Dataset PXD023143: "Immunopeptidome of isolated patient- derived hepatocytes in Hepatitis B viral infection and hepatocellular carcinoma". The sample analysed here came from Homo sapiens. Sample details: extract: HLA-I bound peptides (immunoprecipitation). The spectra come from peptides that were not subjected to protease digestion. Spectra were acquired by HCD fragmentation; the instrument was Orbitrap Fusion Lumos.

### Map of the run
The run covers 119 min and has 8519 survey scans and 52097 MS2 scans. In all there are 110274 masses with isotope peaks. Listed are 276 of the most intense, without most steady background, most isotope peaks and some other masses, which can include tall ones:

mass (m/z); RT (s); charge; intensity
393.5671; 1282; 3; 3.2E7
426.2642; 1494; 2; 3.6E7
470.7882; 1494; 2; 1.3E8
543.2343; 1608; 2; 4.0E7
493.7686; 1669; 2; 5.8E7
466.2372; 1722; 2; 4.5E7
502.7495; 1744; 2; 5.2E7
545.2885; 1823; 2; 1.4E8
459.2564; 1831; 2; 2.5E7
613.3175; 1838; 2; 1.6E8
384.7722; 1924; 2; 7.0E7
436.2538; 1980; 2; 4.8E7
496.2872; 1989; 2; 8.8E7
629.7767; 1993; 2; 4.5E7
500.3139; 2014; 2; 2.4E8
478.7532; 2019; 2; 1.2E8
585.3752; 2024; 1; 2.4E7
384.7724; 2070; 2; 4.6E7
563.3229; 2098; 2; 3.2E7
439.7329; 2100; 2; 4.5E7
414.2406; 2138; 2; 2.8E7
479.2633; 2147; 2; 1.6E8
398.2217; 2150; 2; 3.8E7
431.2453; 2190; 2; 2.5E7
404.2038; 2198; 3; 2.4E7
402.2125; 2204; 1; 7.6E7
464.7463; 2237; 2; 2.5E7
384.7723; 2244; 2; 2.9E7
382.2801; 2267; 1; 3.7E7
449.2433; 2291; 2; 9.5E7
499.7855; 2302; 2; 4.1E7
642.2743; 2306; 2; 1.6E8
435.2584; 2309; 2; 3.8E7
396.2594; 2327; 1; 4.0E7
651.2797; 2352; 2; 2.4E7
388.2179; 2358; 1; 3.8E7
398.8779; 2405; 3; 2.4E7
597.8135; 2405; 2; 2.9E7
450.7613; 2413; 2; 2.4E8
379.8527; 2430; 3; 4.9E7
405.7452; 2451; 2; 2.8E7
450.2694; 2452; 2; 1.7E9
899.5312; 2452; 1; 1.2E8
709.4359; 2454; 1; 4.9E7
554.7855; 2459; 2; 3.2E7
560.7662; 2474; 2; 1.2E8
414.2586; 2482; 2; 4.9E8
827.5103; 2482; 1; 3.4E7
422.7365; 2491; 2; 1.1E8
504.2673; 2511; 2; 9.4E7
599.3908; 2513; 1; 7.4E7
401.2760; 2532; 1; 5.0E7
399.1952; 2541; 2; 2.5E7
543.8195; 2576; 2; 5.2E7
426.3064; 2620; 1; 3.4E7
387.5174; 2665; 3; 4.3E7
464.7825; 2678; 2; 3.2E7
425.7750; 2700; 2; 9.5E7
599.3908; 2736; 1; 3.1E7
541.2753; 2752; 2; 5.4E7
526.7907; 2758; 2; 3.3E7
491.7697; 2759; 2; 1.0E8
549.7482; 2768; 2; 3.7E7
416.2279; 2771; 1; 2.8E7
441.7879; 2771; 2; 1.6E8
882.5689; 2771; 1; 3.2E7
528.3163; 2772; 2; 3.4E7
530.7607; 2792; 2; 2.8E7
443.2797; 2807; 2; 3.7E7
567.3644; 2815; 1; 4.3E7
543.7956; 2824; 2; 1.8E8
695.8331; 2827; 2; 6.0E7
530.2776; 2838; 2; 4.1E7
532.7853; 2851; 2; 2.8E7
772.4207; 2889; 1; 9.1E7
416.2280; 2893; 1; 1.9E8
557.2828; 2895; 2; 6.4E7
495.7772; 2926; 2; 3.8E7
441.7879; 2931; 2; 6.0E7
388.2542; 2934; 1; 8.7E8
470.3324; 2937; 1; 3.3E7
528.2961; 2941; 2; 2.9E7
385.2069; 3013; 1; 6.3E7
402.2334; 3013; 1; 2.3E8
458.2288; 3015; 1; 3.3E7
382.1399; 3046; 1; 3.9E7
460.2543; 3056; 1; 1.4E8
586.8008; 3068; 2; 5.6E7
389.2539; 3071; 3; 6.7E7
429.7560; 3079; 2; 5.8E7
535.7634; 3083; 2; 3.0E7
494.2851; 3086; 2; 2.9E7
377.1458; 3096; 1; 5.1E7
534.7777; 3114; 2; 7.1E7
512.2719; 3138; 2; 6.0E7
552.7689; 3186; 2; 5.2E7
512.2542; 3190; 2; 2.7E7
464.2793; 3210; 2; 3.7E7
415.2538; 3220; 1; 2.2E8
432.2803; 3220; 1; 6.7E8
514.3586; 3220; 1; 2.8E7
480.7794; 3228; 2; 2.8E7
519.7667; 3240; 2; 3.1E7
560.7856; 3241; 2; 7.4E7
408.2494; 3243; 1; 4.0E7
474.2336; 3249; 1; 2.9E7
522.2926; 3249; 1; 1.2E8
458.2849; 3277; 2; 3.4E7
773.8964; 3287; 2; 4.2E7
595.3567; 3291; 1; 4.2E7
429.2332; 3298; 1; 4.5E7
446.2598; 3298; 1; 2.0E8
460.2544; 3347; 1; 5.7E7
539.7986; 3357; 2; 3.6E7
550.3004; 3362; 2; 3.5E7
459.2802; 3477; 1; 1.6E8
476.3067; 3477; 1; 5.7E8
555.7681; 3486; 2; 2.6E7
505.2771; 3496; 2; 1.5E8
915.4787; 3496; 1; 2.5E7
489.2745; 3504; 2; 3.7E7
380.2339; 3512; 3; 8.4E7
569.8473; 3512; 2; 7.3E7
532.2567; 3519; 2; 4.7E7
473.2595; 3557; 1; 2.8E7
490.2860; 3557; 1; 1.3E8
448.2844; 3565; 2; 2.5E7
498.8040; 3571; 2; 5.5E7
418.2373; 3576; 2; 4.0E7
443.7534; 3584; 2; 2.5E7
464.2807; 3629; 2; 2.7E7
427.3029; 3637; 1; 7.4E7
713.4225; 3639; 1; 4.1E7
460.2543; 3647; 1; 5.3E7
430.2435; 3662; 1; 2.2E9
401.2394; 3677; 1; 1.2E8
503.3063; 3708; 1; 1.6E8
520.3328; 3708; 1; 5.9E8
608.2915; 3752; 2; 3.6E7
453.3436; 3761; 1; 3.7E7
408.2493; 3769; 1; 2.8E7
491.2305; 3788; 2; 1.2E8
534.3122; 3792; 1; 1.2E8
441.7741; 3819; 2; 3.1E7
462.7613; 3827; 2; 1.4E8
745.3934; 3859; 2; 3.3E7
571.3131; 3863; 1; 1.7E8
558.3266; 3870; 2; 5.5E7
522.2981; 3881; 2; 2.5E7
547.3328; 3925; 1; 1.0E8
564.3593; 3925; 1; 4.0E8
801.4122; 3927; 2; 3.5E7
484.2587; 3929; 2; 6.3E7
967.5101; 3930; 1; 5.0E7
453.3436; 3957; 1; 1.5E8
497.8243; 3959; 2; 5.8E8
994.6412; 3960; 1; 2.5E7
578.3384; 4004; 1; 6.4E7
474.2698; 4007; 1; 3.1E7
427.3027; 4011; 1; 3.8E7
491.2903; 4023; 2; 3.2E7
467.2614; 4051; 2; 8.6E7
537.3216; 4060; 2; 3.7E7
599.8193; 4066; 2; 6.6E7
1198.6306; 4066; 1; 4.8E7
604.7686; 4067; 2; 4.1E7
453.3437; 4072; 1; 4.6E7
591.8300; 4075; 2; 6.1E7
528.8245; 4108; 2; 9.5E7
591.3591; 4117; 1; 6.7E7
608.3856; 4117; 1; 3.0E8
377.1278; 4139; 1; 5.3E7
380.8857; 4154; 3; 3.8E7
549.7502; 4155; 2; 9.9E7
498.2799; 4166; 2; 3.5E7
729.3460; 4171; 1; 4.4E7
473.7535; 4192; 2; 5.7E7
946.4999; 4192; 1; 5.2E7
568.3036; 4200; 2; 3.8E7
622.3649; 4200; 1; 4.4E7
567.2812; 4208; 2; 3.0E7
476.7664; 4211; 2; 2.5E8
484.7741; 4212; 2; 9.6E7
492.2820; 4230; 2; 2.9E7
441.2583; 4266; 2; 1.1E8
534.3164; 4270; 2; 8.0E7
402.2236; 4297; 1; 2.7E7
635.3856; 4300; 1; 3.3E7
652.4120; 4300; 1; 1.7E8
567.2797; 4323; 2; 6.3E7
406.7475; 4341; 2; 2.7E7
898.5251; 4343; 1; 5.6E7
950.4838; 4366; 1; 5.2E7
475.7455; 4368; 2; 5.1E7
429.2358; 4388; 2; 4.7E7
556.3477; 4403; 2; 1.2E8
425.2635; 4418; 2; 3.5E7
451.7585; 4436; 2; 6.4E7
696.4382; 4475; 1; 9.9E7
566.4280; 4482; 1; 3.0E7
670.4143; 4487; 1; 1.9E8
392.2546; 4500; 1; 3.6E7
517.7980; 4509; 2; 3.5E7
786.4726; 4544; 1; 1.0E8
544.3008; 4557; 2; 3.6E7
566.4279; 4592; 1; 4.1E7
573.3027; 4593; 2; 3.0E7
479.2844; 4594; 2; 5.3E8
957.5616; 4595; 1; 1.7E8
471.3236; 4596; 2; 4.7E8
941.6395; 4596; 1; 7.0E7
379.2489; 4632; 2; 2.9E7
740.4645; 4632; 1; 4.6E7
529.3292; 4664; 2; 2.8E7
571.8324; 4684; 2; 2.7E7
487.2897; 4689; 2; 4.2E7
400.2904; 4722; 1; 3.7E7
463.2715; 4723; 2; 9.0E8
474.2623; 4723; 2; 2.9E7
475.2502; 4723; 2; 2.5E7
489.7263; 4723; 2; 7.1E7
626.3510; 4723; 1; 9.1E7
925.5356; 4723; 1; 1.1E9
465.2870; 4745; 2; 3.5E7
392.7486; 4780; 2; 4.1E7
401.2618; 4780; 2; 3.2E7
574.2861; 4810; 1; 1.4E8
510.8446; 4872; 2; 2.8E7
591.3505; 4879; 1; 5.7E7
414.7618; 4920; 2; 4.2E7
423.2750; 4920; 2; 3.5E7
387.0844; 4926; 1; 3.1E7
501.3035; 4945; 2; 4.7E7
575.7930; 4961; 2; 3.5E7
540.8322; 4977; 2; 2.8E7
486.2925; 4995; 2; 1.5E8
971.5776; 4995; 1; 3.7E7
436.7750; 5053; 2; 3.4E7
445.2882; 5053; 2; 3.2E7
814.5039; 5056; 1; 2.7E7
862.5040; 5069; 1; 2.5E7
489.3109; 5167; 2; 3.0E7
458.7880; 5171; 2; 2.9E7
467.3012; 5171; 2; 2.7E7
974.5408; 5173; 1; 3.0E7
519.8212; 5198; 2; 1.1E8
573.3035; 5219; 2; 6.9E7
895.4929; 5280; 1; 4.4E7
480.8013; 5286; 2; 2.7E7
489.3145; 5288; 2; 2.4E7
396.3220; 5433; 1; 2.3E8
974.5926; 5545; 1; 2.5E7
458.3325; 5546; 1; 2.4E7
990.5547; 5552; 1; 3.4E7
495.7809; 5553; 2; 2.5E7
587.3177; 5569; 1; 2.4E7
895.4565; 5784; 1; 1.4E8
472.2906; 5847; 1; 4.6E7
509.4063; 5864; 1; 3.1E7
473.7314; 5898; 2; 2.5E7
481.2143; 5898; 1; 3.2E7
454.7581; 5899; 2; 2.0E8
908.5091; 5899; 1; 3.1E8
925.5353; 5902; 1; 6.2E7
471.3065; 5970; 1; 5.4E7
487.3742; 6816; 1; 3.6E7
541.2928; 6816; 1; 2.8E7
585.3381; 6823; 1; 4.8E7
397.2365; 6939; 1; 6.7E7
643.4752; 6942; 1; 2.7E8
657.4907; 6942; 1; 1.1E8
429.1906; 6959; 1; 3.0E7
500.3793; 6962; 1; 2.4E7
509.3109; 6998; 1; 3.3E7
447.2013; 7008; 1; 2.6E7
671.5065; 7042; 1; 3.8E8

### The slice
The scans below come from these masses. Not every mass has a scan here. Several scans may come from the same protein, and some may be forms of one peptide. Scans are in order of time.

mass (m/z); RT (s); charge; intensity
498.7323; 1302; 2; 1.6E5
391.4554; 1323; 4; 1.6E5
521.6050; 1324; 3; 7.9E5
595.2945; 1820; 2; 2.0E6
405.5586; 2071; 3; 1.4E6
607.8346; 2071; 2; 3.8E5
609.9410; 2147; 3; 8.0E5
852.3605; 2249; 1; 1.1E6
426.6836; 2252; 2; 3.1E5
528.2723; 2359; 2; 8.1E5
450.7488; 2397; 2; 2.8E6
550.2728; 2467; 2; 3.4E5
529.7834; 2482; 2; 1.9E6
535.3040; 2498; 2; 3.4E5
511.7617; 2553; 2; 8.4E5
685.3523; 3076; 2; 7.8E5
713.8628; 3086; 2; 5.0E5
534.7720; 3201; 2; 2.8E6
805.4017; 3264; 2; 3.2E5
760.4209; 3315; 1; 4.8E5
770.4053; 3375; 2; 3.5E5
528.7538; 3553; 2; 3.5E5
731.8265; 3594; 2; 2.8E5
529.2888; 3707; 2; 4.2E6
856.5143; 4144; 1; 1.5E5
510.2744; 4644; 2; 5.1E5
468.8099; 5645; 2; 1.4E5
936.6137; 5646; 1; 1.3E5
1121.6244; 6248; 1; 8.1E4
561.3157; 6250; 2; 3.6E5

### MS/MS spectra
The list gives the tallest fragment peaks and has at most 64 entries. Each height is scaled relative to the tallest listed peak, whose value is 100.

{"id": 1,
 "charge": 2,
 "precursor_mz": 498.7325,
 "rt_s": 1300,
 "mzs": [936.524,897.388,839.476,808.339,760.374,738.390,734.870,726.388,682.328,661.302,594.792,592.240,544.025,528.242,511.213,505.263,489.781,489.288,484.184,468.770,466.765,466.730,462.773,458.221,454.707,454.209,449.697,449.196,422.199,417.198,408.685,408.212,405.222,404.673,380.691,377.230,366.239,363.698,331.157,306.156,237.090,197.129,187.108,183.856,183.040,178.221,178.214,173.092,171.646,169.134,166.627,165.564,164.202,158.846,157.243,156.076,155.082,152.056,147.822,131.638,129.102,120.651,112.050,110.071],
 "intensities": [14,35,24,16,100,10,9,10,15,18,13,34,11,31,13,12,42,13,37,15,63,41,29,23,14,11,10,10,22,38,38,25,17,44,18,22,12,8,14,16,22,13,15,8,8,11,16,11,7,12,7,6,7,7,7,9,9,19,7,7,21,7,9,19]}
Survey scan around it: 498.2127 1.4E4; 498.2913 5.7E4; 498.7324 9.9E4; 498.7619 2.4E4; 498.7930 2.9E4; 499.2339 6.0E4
Possible identities:
#1 VPAHPSGNM[Oxidation]A (medium)
Peak identities:
* 110.071 = imm(H)
* 169.134 = a2
* 173.092 = y2-CH4SO
* 197.129 = b2
* 237.090 = y2
* 306.156 = PAH internal
* 377.230 = a4
* 380.691 = b8++
* 405.222 = b4
* 417.198 = y9-CH4SO++
* 449.196 = y9++
* 449.697 = y9++ M+1
* 454.209 = b9++
* 466.730 = parent-CH4SO++
* 528.242 = y6-CH4SO
* 592.240 = y6
* 760.374 = b8
* 897.388 = y9

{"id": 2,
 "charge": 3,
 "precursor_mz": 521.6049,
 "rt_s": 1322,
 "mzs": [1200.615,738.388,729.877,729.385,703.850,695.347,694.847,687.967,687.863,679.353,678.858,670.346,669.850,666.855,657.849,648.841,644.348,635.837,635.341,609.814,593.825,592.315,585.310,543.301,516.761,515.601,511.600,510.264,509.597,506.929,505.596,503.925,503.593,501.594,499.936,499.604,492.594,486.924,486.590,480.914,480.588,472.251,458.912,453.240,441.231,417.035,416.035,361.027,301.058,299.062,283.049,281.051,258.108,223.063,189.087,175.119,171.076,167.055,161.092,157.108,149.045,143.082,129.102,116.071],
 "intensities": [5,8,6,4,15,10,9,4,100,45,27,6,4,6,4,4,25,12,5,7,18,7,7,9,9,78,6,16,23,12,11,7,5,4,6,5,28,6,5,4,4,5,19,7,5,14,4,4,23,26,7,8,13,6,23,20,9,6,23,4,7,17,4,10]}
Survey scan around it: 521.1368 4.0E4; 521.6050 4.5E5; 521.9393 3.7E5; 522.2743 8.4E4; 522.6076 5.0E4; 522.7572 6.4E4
Possible identities:
#1 STSTTIRSHSSSRR (high)
Peak identities:
* 157.108 = y1-H2O
* 161.092 = a2
* 171.076 = b2-H2O
* 175.119 = y1
* 189.087 = b2
* 258.108 = b3-H2O
* 458.912 = y12+++
* 492.594 = y13+++
* 515.601 = parent-H2O+++
* 543.301 = y9++
* 585.310 = y10-NH3++
* 592.315 = y5
* 593.825 = y10++
* 635.341 = y11-H2O++
* 635.837 = y11-NH3++
* 644.348 = y11++
* 678.858 = y12-H2O++
* 679.353 = y12-NH3++
* 687.863 = y12++
* 694.847 = b13++
* 695.347 = b13++ M+1
* 729.877 = y13-NH3++
* 738.388 = y13++

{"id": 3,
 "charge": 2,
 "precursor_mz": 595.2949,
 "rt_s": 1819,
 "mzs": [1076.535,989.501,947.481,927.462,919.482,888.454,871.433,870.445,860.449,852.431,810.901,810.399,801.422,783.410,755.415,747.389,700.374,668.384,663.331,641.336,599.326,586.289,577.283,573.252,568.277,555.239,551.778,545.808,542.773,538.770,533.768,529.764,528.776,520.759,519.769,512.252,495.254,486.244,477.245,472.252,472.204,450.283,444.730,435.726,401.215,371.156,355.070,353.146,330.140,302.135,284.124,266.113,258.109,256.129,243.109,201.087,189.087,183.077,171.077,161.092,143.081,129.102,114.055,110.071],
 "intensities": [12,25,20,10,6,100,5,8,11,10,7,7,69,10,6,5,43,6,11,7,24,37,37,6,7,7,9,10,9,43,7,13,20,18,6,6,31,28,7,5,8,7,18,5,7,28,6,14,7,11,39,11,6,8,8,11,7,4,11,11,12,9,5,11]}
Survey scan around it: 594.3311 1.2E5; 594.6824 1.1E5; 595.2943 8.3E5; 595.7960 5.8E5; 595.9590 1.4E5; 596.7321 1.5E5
Possible identities:
#1 [Acetyl]-ASTSTTIRSHS (high)
Peak identities:
* 110.071 = imm(H)
* 114.055 = b1
* 161.092 = ST-CO internal
* 171.077 = ST-H2O internal
* 183.077 = b2-H2O
* 189.087 = ST internal
* 201.087 = b2
* 243.109 = y2
* 284.124 = b3-H2O
* 302.135 = b3
* 330.140 = y3
* 371.156 = b4-H2O
* 401.215 = y7++
* 435.726 = y8-H2O++
* 444.730 = y8++
* 472.204 = b5-H2O
* 486.244 = y4
* 495.254 = y9++
* 529.764 = y10-H2O++
* 533.768 = b10-H2O++
* 538.770 = y10++
* 542.773 = b10++
* 573.252 = b6-H2O
* 586.289 = parent-H2O++
* 599.326 = y5
* 700.374 = y6
* 783.410 = y7-H2O
* 801.422 = y7
* 860.449 = b8
* 870.445 = y8-H2O
* 871.433 = y8-NH3
* 888.454 = y8
* 919.482 = a9
* 947.481 = b9
* 989.501 = y9
* 1076.535 = y10

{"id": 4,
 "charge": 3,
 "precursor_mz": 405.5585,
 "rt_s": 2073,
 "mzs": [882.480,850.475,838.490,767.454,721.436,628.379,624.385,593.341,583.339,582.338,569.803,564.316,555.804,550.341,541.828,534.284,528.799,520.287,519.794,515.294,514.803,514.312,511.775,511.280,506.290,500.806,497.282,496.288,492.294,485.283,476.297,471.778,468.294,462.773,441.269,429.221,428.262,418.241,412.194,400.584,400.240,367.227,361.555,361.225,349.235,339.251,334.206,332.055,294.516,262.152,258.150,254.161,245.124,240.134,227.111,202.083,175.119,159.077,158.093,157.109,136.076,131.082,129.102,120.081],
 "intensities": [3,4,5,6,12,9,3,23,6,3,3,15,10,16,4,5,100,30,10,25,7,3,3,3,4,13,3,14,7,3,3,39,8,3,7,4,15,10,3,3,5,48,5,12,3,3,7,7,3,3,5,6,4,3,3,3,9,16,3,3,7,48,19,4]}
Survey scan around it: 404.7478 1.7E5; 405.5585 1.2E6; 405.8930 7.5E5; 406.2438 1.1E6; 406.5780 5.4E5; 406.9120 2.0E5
Possible identities:
#1 SANSARLPGVSR (high)
Peak identities:
* 131.082 = a2
* 157.109 = y1-H2O
* 158.093 = y1-NH3
* 159.077 = b2
* 175.119 = y1
* 202.083 = NS internal
* 245.124 = a3
* 258.150 = y5++
* 262.152 = y2
* 418.241 = y4
* 428.262 = y8++
* 429.221 = NSAR internal
* 462.773 = y9-H2O++
* 471.778 = y9++
* 497.282 = y5-H2O
* 511.775 = b11-H2O++
* 515.294 = y5
* 519.794 = y10-H2O++
* 520.287 = y10-NH3++
* 528.799 = y10++
* 555.804 = y11-NH3++
* 564.316 = y11++
* 628.379 = y6
* 767.454 = y7-NH3
* 838.490 = y8-NH3
Probable second peptide in the scan: RPLEKTRFVA, charge 3, m/z 406.24; its peaks: b2 254.161, y4 492.294, b4 496.288, y5 593.341, b5 624.385, y6 721.436, y7 850.475

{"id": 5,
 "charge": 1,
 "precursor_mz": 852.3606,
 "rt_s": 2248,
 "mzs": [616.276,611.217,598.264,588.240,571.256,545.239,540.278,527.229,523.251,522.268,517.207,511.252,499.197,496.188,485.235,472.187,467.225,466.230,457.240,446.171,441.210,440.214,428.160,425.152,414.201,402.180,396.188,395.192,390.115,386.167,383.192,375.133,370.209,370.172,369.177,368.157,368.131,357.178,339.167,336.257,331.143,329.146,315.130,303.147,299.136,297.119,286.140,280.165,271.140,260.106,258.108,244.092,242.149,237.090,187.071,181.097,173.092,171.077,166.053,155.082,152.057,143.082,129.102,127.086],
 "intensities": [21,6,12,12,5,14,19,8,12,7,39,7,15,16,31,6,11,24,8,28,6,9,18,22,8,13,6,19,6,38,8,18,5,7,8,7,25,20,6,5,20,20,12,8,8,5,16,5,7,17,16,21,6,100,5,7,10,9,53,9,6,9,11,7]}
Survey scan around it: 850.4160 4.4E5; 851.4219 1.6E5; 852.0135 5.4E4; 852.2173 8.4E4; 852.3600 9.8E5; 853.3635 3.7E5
Possible identities:
#1 AAVDAGMAM[Oxidation] (high)
Peak identities:
* 143.082 = b2
* 166.053 = y1
* 173.092 = y2-CH4SO
* 237.090 = y2
* 242.149 = b3
* 244.092 = DAG internal
* 260.106 = AGM internal
* 286.140 = AVD internal
* 331.143 = AGMA internal
* 339.167 = b4-H2O
* 357.178 = b4
* 368.131 = y3
* 375.133 = DAGM internal
* 425.152 = y4
* 457.240 = a6
* 467.225 = b6-H2O
* 485.235 = b6
* 496.188 = y5
* 598.264 = b7-H2O
* 611.217 = y6
* 616.276 = b7

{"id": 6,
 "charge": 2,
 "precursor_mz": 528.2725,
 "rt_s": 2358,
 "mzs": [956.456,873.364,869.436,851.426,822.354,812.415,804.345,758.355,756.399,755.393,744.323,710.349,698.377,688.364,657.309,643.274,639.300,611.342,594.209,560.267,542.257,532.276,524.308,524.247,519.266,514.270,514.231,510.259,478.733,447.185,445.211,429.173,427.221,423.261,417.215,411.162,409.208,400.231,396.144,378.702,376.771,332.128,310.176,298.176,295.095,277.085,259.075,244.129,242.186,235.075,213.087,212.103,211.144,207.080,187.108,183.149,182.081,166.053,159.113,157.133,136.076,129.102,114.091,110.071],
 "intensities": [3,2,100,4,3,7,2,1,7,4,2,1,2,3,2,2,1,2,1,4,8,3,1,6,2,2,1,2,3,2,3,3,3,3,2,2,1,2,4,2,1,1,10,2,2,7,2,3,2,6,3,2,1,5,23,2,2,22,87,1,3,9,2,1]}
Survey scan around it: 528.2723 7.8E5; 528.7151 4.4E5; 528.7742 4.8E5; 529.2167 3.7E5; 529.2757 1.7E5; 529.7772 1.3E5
Possible identities:
#1 SVGGGSSTIKY (high)
Peak identities:
* 136.076 = imm(Y)
* 159.113 = a2
* 182.081 = y1
* 187.108 = b2
* 242.186 = IK internal
* 244.129 = b3
* 310.176 = y2
* 423.261 = y3
* 514.231 = b7-H2O
* 519.266 = parent-H2O++
* 524.308 = y4
* 611.342 = y5
* 698.377 = y6
* 755.393 = y7
* 812.415 = y8
* 851.426 = y9-H2O
* 869.436 = y9

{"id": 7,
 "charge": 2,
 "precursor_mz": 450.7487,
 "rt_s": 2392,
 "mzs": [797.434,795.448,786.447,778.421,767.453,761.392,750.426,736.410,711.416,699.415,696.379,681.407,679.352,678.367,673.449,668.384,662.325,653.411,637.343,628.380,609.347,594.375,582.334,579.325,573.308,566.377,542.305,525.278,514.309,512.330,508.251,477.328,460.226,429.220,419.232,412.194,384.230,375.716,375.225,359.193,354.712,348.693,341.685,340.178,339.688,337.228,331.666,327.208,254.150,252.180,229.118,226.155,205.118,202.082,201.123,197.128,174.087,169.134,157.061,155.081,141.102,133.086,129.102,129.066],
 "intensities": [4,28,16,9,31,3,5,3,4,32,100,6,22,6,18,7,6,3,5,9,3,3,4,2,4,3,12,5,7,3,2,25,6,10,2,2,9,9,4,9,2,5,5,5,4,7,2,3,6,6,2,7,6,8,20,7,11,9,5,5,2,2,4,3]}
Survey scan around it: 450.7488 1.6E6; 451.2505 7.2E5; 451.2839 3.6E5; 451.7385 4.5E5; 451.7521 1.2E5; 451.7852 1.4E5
Possible identities:
#1 NSARLPGVS (high)
Peak identities:
* 155.081 = PG internal
* 174.087 = a2
* 202.082 = b2
* 205.118 = y2
* 254.150 = PGV internal
* 339.688 = b7-H2O++
* 340.178 = b7-NH3++
* 348.693 = b7++
* 359.193 = y4
* 412.194 = b4-NH3
* 429.220 = b4
* 514.309 = a5
* 525.278 = b5-NH3
* 542.305 = b5
* 628.380 = y6
* 668.384 = a7
* 678.367 = b7-H2O
* 679.352 = b7-NH3
* 681.407 = y7-H2O
* 696.379 = b7
* 699.415 = y7
* 767.453 = a8
* 778.421 = b8-NH3
* 786.447 = y8
* 795.448 = b8

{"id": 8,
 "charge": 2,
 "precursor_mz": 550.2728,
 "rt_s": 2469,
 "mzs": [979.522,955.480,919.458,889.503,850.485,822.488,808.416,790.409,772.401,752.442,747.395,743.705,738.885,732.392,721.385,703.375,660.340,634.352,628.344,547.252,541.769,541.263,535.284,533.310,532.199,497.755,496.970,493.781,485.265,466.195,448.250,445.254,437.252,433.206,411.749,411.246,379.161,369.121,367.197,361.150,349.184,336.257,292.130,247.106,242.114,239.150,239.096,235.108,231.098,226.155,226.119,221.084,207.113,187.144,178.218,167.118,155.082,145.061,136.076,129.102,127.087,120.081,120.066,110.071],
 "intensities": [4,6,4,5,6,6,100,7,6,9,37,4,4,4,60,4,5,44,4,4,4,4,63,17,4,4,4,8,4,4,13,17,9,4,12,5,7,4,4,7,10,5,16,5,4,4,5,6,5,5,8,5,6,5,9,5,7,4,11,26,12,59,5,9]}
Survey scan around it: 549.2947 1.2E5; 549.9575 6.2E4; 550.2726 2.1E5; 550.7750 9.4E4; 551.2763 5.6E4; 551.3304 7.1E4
Possible identities:
#1 SGFSSVSVSRS (high)
Peak identities:
* 120.081 = imm(F)
* 145.061 = b2
* 207.113 = FS-CO internal
* 235.108 = FS internal
* 292.130 = b3
* 349.184 = y3
* 361.150 = b4-H2O
* 379.161 = b4
* 448.250 = y4
* 466.195 = b5
* 497.755 = b10++
* 535.284 = y5
* 541.263 = parent-H2O++
* 541.769 = parent-H2O++ M+1
* 547.252 = b6-H2O
* 634.352 = y6
* 703.375 = y7-H2O
* 721.385 = y7
* 790.409 = y8-H2O
* 808.416 = y8
* 955.480 = y9

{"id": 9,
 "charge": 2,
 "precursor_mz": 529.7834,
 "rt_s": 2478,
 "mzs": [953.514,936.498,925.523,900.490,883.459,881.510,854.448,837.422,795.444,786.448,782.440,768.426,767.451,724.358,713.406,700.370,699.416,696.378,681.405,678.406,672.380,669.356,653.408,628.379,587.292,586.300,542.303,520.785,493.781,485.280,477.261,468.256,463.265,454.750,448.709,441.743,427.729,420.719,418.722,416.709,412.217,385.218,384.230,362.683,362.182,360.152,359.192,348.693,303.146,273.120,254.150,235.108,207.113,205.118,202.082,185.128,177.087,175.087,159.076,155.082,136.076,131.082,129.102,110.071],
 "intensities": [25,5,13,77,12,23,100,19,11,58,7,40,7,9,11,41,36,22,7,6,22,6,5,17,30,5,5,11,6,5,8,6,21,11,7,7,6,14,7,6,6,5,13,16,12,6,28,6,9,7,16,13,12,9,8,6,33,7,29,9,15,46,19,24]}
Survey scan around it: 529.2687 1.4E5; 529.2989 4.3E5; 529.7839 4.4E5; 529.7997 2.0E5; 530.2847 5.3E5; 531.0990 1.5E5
Compared with scan 7, the neutral mass is about 158.07 Da heavier. Shared peaks include scan 7's y2, y4, y6, y7 and y8. Shifted by that mass, divided by the ion's charge: scan 7's b2 to 360.152 (b4 here), b4 to 587.292 (b6 here), b5 to 700.370 (b7 here), b7 to 854.448 (b9 here), b7++ to 427.729 (b9++ here).
Possible identities:
#1 SANSARLPGVS (high)
Peak identities:
* 131.082 = a2
* 155.082 = PG internal
* 159.076 = b2
* 202.082 = NS internal
* 205.118 = y2
* 254.150 = PGV internal
* 273.120 = b3
* 359.192 = y4
* 360.152 = b4
* 385.218 = y8-NH3++
* 418.722 = b9-H2O++
* 427.729 = b9++
* 441.743 = y9-H2O++
* 468.256 = b10-H2O++
* 477.261 = b10++
* 587.292 = b6
* 628.379 = y6
* 672.380 = a7
* 681.405 = y7-H2O
* 699.416 = y7
* 700.370 = b7
* 786.448 = y8
* 837.422 = b9-NH3
* 854.448 = b9
* 883.459 = y9-NH3
* 900.490 = y9
* 925.523 = a10
* 936.498 = b10-NH3
* 953.514 = b10

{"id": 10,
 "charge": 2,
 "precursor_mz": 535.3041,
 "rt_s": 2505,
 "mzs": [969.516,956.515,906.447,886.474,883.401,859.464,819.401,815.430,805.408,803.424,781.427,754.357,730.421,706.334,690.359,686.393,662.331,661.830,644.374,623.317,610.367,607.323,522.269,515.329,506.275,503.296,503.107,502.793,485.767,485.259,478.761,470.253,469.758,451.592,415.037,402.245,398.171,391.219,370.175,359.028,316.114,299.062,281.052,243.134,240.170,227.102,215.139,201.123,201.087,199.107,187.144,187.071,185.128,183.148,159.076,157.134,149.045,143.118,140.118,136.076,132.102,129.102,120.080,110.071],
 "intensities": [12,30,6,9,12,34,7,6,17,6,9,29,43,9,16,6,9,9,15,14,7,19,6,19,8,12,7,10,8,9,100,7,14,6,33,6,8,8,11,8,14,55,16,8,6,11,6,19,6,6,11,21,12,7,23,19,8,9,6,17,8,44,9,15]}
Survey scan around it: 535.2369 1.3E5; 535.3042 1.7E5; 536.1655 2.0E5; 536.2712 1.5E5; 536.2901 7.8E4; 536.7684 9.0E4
Possible identities:
#1 IPESQIRQV (high)
Peak identities:
* 183.148 = a2
* 402.245 = y3
* 469.758 = y8-H2O++
* 478.761 = y8++
* 515.329 = y4
* 730.421 = y6
* 859.464 = y7
* 956.515 = y8

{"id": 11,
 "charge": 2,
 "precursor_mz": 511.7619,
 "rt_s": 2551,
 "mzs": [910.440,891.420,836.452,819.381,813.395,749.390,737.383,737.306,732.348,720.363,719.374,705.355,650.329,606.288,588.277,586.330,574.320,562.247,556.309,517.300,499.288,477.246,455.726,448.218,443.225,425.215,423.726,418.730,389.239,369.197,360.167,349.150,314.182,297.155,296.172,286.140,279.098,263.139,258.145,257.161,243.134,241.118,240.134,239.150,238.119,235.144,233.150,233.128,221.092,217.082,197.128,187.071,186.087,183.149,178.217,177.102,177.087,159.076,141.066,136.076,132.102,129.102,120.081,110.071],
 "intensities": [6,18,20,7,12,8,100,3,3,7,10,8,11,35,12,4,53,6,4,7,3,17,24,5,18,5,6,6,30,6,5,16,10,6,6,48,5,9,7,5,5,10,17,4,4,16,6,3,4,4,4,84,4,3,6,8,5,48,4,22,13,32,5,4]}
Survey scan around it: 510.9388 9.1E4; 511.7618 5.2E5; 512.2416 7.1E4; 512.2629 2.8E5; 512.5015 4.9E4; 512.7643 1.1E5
Possible identities:
#1 DAVYGQKEI (high)
Peak identities:
* 132.102 = y1
* 136.076 = imm(Y)
* 159.076 = a2
* 186.087 = GQ internal
* 187.071 = b2
* 221.092 = YG internal
* 235.144 = VY-CO internal
* 243.134 = y2-H2O
* 257.161 = QK internal
* 258.145 = a3
* 263.139 = VY internal
* 286.140 = b3
* 314.182 = GQK internal
* 349.150 = YGQ internal
* 369.197 = y6++
* 389.239 = y3
* 418.730 = y7++
* 443.225 = GQKE internal
* 448.218 = VYGQ internal
* 477.246 = YGQK internal
* 499.288 = y4-H2O
* 517.300 = y4
* 556.309 = y5-H2O
* 574.320 = y5
* 719.374 = y6-H2O
* 720.363 = y6-NH3
* 737.383 = y6
* 836.452 = y7
* 891.420 = b8

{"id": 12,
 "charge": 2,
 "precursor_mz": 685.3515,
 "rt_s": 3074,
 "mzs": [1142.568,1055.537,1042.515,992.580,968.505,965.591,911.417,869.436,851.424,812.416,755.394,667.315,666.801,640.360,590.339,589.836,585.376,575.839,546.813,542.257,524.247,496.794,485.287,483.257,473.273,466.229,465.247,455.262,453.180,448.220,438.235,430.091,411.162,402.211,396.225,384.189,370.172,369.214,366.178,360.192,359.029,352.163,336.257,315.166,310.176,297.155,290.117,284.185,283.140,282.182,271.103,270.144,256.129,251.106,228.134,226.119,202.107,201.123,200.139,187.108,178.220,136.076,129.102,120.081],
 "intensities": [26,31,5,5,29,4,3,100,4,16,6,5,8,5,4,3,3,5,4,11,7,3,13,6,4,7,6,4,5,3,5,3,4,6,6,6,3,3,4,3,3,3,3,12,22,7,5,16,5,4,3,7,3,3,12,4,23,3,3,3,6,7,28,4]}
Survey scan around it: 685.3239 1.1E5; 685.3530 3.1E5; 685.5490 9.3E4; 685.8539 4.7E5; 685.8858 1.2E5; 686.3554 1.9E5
Against scan 6, the neutral mass is about 314.16 Da heavier. The peaks in common include scan 6's y2, y7, y8 and y9.
Possible identities:
#1 GGLSSVGGGSSTIKY (high)
Peak identities:
* 136.076 = imm(Y)
* 187.108 = SV internal
* 200.139 = a3
* 201.123 = LS internal
* 228.134 = b3
* 297.155 = b4-H2O
* 310.176 = y2
* 315.166 = b4
* 384.189 = b5-H2O
* 483.257 = b6-H2O
* 755.394 = y7
* 812.416 = y8
* 851.424 = y9-H2O
* 869.436 = y9
* 968.505 = y10
* 1042.515 = b13-H2O
* 1055.537 = y11
* 1142.568 = y12

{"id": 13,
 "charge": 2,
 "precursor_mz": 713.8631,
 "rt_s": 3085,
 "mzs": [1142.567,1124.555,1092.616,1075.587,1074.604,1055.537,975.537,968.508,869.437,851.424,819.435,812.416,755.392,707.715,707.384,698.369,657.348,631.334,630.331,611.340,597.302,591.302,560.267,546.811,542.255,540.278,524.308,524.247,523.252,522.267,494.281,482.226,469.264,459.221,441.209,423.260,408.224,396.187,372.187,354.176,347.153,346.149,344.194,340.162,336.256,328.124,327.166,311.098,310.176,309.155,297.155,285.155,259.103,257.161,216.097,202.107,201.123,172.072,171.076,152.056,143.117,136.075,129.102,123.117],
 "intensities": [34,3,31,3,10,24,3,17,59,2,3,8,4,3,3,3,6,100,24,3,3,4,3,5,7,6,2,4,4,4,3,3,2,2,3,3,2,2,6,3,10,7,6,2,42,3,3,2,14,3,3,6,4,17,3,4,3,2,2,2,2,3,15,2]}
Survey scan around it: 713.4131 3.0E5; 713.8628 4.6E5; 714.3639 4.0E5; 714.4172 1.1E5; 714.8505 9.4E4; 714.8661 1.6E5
Relative to scan 12, this peptide measures about 57.02 Da heavier. Recurring here: scan 12's y2, y7, y8, y9, y10, y11 and y12. Shifted by that mass: scan 12's b3 to 285.155 (b4 here), b4 to 372.187 (b5 here).
Possible identities:
#1 GGGLSSVGGGSSTIKY (high)
Peak identities:
* 136.075 = imm(Y)
* 172.072 = b3
* 257.161 = a4
* 259.103 = GGGS internal
* 285.155 = b4
* 310.176 = y2
* 344.194 = a5
* 354.176 = b5-H2O
* 372.187 = b5
* 423.260 = y3
* 441.209 = b6-H2O
* 459.221 = b6
* 524.308 = y4
* 540.278 = b7-H2O
* 597.302 = b8-H2O
* 611.340 = y5
* 698.369 = y6
* 755.392 = y7
* 812.416 = y8
* 851.424 = y9-H2O
* 869.437 = y9
* 968.508 = y10
* 1055.537 = y11
* 1124.555 = y12-H2O
* 1142.567 = y12

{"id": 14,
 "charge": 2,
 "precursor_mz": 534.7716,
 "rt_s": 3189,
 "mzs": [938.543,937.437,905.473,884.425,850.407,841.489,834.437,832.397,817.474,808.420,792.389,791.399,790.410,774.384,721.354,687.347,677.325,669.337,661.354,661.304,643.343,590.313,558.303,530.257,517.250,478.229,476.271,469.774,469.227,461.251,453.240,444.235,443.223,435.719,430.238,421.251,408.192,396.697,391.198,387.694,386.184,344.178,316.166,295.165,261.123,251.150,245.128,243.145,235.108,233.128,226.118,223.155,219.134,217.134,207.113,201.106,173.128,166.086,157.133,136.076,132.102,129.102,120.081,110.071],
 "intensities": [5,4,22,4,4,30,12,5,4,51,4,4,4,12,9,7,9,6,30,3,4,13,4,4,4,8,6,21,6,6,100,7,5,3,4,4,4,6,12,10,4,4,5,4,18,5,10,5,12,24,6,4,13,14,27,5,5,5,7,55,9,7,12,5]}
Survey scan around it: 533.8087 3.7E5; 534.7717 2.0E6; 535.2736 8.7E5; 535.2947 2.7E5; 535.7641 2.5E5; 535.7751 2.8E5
Possible identities:
#1 YPFANKESI (high)
Peak identities:
* 120.081 = imm(F)
* 132.102 = y1
* 136.076 = imm(Y)
* 217.134 = PF-CO internal
* 219.134 = y2
* 233.128 = a2
* 243.145 = NK internal
* 245.128 = PF internal
* 261.123 = b2
* 316.166 = PFA internal
* 408.192 = b3
* 443.223 = ANKE internal
* 444.235 = y8-H2O++
* 453.240 = y8++
* 461.251 = FANK internal
* 469.227 = b8++
* 476.271 = y4
* 558.303 = PFANK internal
* 590.313 = y5
* 643.343 = y6-H2O
* 661.354 = y6
* 687.347 = PFANKE internal
* 790.410 = y7-H2O
* 791.399 = y7-NH3
* 808.420 = y7
* 832.397 = b7-H2O
* 850.407 = b7
* 905.473 = y8
* 937.437 = b8

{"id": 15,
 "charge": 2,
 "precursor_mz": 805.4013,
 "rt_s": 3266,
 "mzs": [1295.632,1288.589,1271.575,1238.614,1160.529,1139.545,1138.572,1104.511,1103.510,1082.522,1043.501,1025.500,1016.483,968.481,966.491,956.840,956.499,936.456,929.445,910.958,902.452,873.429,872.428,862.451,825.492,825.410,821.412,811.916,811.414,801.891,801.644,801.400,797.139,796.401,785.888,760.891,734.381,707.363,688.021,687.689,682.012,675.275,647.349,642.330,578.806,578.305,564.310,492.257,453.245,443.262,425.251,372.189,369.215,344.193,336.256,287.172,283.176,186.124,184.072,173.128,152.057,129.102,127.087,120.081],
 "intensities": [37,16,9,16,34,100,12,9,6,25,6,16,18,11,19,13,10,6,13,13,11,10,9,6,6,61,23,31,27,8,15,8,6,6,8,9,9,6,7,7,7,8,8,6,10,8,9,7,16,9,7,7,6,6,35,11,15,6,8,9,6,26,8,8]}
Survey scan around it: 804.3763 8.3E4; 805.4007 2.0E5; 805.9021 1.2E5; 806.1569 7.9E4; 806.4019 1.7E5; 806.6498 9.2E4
Possible identities:
#1 GSGLGVGGGFSSSSGRAIG (high)
Peak identities:
* 120.081 = imm(F)
* 184.072 = b3-H2O
* 344.193 = a5
* 372.189 = b5
* 453.245 = b6-H2O
* 647.349 = y7
* 734.381 = y8
* 796.401 = parent-H2O++
* 821.412 = y9
* 968.481 = y10
* 1025.500 = y11
* 1082.522 = y12
* 1139.545 = y13
* 1238.614 = y14
* 1295.632 = y15

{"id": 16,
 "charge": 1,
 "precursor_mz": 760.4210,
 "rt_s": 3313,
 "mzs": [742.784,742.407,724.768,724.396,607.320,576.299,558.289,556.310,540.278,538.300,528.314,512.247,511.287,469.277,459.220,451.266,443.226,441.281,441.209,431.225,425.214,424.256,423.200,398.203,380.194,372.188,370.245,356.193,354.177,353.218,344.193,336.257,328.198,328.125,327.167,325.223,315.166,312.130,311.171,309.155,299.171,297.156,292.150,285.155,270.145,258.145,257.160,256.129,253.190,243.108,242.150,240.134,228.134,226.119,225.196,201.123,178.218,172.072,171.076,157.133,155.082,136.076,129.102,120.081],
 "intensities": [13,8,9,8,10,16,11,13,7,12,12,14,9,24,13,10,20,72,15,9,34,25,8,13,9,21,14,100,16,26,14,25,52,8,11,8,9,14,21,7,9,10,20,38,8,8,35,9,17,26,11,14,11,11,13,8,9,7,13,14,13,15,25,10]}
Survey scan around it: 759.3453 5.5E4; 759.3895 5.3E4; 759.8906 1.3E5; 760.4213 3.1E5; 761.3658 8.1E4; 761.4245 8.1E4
Possible identities:
#1 AIGGGLSSV (high)
Peak identities:
* 157.133 = a2
* 172.072 = GGG internal
* 228.134 = IGG internal
* 240.134 = GLS-H2O internal
* 242.150 = b3
* 258.145 = GLS internal
* 285.155 = IGGG internal
* 292.150 = y3
* 299.171 = b4
* 315.166 = GGLS internal
* 328.198 = a5
* 356.193 = b5
* 441.281 = a6
* 451.266 = b6-H2O
* 469.277 = b6
* 528.314 = a7
* 538.300 = b7-H2O
* 556.310 = b7
* 558.289 = y7-H2O
* 576.299 = y7
* 742.407 = parent-H2O

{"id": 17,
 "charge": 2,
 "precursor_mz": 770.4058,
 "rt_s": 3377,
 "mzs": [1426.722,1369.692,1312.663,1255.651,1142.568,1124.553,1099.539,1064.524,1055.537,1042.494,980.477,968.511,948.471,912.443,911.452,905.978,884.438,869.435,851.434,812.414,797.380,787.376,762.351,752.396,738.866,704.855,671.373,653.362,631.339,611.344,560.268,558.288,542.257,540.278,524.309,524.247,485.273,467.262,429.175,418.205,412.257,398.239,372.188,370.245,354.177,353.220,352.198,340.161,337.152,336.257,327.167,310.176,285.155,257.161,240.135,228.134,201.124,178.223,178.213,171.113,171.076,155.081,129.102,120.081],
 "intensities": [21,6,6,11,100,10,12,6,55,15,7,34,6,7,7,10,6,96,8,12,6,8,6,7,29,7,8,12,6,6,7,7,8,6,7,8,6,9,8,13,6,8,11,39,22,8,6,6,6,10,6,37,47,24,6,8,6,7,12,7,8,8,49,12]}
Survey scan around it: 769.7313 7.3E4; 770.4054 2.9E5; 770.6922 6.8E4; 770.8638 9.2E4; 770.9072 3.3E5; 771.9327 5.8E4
Compared with scan 13, this peptide measures about 113.09 Da heavier. Shared peaks include scan 13's y2, y4, y5, y8, y9, y10, y11 and y12. Shifted by that mass: that scan's b3 to 285.155 (b4 here), b4 to 398.239 (b5 here), b5 to 485.273 (b6 here).
Possible identities:
#1 IGGGLSSVGGGSSTIKY (high)
Peak identities:
* 171.113 = b2
* 201.124 = LS internal
* 228.134 = b3
* 257.161 = a4
* 285.155 = b4
* 310.176 = y2
* 370.245 = a5
* 398.239 = b5
* 467.262 = b6-H2O
* 485.273 = b6
* 524.309 = y4
* 611.344 = y5
* 653.362 = b8-H2O
* 671.373 = b8
* 704.855 = y16-H2O++
* 812.414 = y8
* 851.434 = y9-H2O
* 869.435 = y9
* 911.452 = b12-H2O
* 968.511 = y10
* 1055.537 = y11
* 1099.539 = b14-H2O
* 1124.553 = y12-H2O
* 1142.568 = y12
* 1255.651 = y13
* 1312.663 = y14
* 1369.692 = y15
* 1426.722 = y16

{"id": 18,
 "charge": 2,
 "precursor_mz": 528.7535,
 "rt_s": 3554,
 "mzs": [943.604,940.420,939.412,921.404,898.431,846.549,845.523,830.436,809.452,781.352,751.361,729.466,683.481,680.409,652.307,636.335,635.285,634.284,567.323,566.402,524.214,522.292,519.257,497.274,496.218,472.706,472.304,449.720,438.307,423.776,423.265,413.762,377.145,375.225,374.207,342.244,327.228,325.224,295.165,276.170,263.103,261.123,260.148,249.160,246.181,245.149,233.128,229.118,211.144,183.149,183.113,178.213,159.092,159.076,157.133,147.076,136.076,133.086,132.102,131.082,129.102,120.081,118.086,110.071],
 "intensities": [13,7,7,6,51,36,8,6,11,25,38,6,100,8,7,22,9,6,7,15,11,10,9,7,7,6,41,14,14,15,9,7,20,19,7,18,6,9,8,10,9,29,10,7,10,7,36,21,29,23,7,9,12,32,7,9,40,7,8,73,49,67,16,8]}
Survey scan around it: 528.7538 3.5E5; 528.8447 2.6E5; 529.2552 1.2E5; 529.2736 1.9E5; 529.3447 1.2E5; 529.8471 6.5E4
Possible identities:
#1 SAFDNFKEV (high)
Peak identities:
* 118.086 = y1
* 120.081 = imm(F)
* 131.082 = a2
* 159.076 = b2
* 229.118 = y2-H2O
* 375.225 = y3
* 377.145 = FDN internal
* 449.720 = y7++
* 519.257 = NFKE internal
* 522.292 = y4
* 524.214 = FDNF internal
* 636.335 = y5
* 751.361 = y6
* 898.431 = y7
* 921.404 = b8-H2O
* 939.412 = b8
* 940.420 = b8 M+1

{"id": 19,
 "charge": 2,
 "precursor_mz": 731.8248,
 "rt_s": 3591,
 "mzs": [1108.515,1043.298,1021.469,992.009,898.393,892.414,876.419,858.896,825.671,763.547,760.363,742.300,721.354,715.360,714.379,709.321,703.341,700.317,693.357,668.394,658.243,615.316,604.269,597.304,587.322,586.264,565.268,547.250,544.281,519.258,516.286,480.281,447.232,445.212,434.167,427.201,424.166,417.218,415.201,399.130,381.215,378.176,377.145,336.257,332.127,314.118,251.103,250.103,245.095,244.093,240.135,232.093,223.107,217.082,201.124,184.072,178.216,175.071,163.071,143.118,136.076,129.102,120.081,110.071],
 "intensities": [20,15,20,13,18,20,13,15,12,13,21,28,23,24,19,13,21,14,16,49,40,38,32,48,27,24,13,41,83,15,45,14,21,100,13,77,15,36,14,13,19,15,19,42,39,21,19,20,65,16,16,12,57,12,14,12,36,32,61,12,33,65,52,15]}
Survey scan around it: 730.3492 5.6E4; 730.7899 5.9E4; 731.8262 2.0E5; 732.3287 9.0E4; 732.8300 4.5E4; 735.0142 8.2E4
Possible identities:
#1 SYGSGLGVGGGFSSSSG (fairly high)
Peak identities:
* 120.081 = imm(F)
* 136.076 = imm(Y)
* 163.071 = y2
* 223.107 = a2
* 232.093 = y3-H2O
* 250.103 = y3
* 251.103 = b2
* 377.145 = b4-H2O
* 424.166 = y5
* 434.167 = b5-H2O
* 547.250 = b6-H2O
* 565.268 = b6
* 604.269 = b7-H2O
* 693.357 = a8
* 703.341 = b8-H2O
* 721.354 = b8
* 742.300 = y9
* 760.363 = b9-H2O
* 892.414 = b11
* 898.393 = y11
* 1021.469 = b12-H2O
* 1108.515 = b13-H2O

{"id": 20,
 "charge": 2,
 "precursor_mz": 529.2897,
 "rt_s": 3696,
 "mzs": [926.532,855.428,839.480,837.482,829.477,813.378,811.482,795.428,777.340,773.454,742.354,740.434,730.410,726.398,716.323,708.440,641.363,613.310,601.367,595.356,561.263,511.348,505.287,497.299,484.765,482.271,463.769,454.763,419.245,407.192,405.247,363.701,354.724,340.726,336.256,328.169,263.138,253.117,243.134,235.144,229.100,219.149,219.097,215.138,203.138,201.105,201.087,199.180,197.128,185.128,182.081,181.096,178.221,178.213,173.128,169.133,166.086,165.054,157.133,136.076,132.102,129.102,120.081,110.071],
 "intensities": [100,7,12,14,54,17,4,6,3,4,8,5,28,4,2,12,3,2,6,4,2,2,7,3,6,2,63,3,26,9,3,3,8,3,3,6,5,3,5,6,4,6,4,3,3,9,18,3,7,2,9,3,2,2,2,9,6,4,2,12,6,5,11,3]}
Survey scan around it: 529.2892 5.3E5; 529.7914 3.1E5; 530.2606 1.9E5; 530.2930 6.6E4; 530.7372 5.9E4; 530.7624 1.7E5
Possible identities:
#1 MPVERILEA (high)
Peak identities:
* 169.133 = PV-CO internal
* 197.128 = PV internal
* 201.087 = y2-H2O
* 201.105 = a2
* 215.138 = LE-CO internal
* 219.097 = y2
* 229.100 = b2
* 243.134 = LE internal
* 328.169 = b3
* 363.701 = b6++
* 454.763 = y8-H2O++
* 463.769 = y8++
* 482.271 = PVER internal
* 484.765 = b8++
* 595.356 = PVERI internal
* 601.367 = y5
* 613.310 = b5
* 708.440 = PVERIL internal
* 726.398 = b6
* 730.410 = y6
* 811.482 = a7
* 829.477 = y7
* 839.480 = b7
* 926.532 = y8

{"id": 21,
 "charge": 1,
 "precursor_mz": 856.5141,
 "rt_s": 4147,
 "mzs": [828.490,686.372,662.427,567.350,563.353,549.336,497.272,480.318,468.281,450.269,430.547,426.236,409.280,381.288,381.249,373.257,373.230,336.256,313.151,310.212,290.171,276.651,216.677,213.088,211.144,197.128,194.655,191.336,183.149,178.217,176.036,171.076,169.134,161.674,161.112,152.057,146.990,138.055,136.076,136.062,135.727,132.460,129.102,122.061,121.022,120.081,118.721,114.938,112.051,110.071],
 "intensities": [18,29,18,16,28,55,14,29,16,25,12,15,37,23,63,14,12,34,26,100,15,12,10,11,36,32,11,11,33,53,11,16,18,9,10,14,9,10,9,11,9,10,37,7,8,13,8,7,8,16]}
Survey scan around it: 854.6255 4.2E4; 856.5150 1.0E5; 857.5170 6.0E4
Possible identities:
#1 LPVVASGTL (fairly high)
#2 LPVGLSLSA (very low)
Peak identities (top candidate):
* 183.149 = a2
* 211.144 = b2
* 290.171 = y3
* 310.212 = b3
* 381.288 = a4
* 409.280 = b4
* 480.318 = b5
* 549.336 = b6-H2O
* 567.350 = b6

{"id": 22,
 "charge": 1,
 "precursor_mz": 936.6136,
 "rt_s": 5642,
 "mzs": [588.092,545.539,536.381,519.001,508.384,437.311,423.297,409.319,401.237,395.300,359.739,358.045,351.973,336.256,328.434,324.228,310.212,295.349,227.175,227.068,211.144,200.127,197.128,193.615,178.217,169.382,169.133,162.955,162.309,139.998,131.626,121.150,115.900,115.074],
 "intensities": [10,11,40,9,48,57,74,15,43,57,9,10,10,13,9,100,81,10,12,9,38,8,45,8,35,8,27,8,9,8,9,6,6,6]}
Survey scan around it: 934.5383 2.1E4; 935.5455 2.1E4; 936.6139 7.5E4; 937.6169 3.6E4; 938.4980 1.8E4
Possible identities:
#1 VPLIIPVSV (high)
Peak identities:
* 169.133 = a2
* 197.128 = b2
* 310.212 = b3
* 324.228 = PLI internal
* 395.300 = a4
* 401.237 = y4
* 423.297 = b4
* 437.311 = PLII internal
* 508.384 = a5
* 536.381 = b5

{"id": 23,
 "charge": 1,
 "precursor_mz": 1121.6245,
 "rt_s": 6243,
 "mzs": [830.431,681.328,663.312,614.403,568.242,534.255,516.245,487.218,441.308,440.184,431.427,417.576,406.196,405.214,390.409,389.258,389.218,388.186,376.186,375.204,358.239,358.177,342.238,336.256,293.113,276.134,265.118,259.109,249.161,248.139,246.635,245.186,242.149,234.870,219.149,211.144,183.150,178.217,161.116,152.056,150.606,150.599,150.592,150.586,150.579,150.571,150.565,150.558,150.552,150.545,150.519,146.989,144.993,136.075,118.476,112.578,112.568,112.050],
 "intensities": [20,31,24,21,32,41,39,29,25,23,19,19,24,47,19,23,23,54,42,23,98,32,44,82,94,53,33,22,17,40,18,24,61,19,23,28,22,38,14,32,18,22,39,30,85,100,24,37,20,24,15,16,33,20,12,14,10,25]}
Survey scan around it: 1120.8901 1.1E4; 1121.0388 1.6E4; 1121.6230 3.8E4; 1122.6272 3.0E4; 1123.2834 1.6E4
Possible identities:
#1 EYIQFVPLL (high)
Peak identities:
* 136.075 = imm(Y)
* 245.186 = y2
* 265.118 = a2
* 293.113 = b2
* 342.238 = y3
* 375.204 = QFV internal
* 389.218 = IQF internal
* 405.214 = YIQ internal
* 406.196 = b3
* 441.308 = y4
* 516.245 = b4-H2O
* 534.255 = b4
* 663.312 = b5-H2O
* 681.328 = b5

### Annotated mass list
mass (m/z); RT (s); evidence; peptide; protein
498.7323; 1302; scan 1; VPAHPSGNM[Oxidation]A (uncertain); RXRA, if the peptide is right
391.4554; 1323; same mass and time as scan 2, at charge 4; STSTTIRSHSSSRR; KRT6A (or a close relative), a contaminant
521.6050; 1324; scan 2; STSTTIRSHSSSRR; KRT6A (or a close relative), a contaminant
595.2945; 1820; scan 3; [Acetyl]-ASTSTTIRSHS; KRT6A (or a close relative), a contaminant
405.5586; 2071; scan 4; SANSARLPGVSR; KRT6A (or a close relative), a contaminant
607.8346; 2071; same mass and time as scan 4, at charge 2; SANSARLPGVSR; KRT6A (or a close relative), a contaminant
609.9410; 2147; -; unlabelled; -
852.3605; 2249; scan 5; AAVDAGMAM[Oxidation]; PTBP1
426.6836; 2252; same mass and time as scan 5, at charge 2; AAVDAGMAM[Oxidation]; PTBP1
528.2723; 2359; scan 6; SVGGGSSTIKY; KRT6A (or a close relative), a contaminant
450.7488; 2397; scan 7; NSARLPGVS; KRT6A (or a close relative), a contaminant
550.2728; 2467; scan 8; SGFSSVSVSRS; KRT6A (or a close relative), a contaminant
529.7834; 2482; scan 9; SANSARLPGVS; KRT6A (or a close relative), a contaminant
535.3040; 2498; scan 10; IPESQIRQV; GEMIN4
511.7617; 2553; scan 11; DAVYGQKEI; G3BP1
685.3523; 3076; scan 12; GGLSSVGGGSSTIKY; KRT6A (or a close relative), a contaminant
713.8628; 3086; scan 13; GGGLSSVGGGSSTIKY; KRT6A (or a close relative), a contaminant
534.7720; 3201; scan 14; YPFANKESI; ZMYM4
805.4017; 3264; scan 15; GSGLGVGGGFSSSSGRAIG; KRT6A (or a close relative), a contaminant
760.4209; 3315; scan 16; AIGGGLSSV; KRT6A (or a close relative), a contaminant
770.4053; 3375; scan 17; IGGGLSSVGGGSSTIKY; KRT6A (or a close relative), a contaminant
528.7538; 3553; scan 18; SAFDNFKEV; FMNL2
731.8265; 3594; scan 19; SYGSGLGVGGGFSSSSG; KRT6A (or a close relative), a contaminant
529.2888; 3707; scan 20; MPVERILEA; RXRA (or a close relative)
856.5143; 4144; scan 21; LPVVASGTL; FMNL2
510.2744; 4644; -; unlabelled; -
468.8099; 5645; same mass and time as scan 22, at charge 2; VPLIIPVSV; MIDEAS
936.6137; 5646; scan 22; VPLIIPVSV; MIDEAS
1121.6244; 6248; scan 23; EYIQFVPLL; GEMIN4
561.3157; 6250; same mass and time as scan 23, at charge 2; EYIQFVPLL; GEMIN4

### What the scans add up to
- Scans 2, 3, 4, 6, 7, 8, 9, 12, 13, 15, 16, 17 and 19: 13 peptides of Keratin, type II cytoskeletal 6A (KRT6A, P02538), a common contaminant. These scans cover residues 2-16, 19-41 and 516-551 of its 564 residues. 11 of the peptides could also come from a close relative.
- Scans 10 and 23: 2 peptides of Gem-associated protein 4 (GEMIN4, P57678). These scans cover residues 471-479 and 892-900 of its 1058 residues.
- Scans 18 and 21: 2 peptides of Formin-like protein 2 (FMNL2, Q96PY5). These scans cover residues 285-293 and 494-502 of its 1086 residues.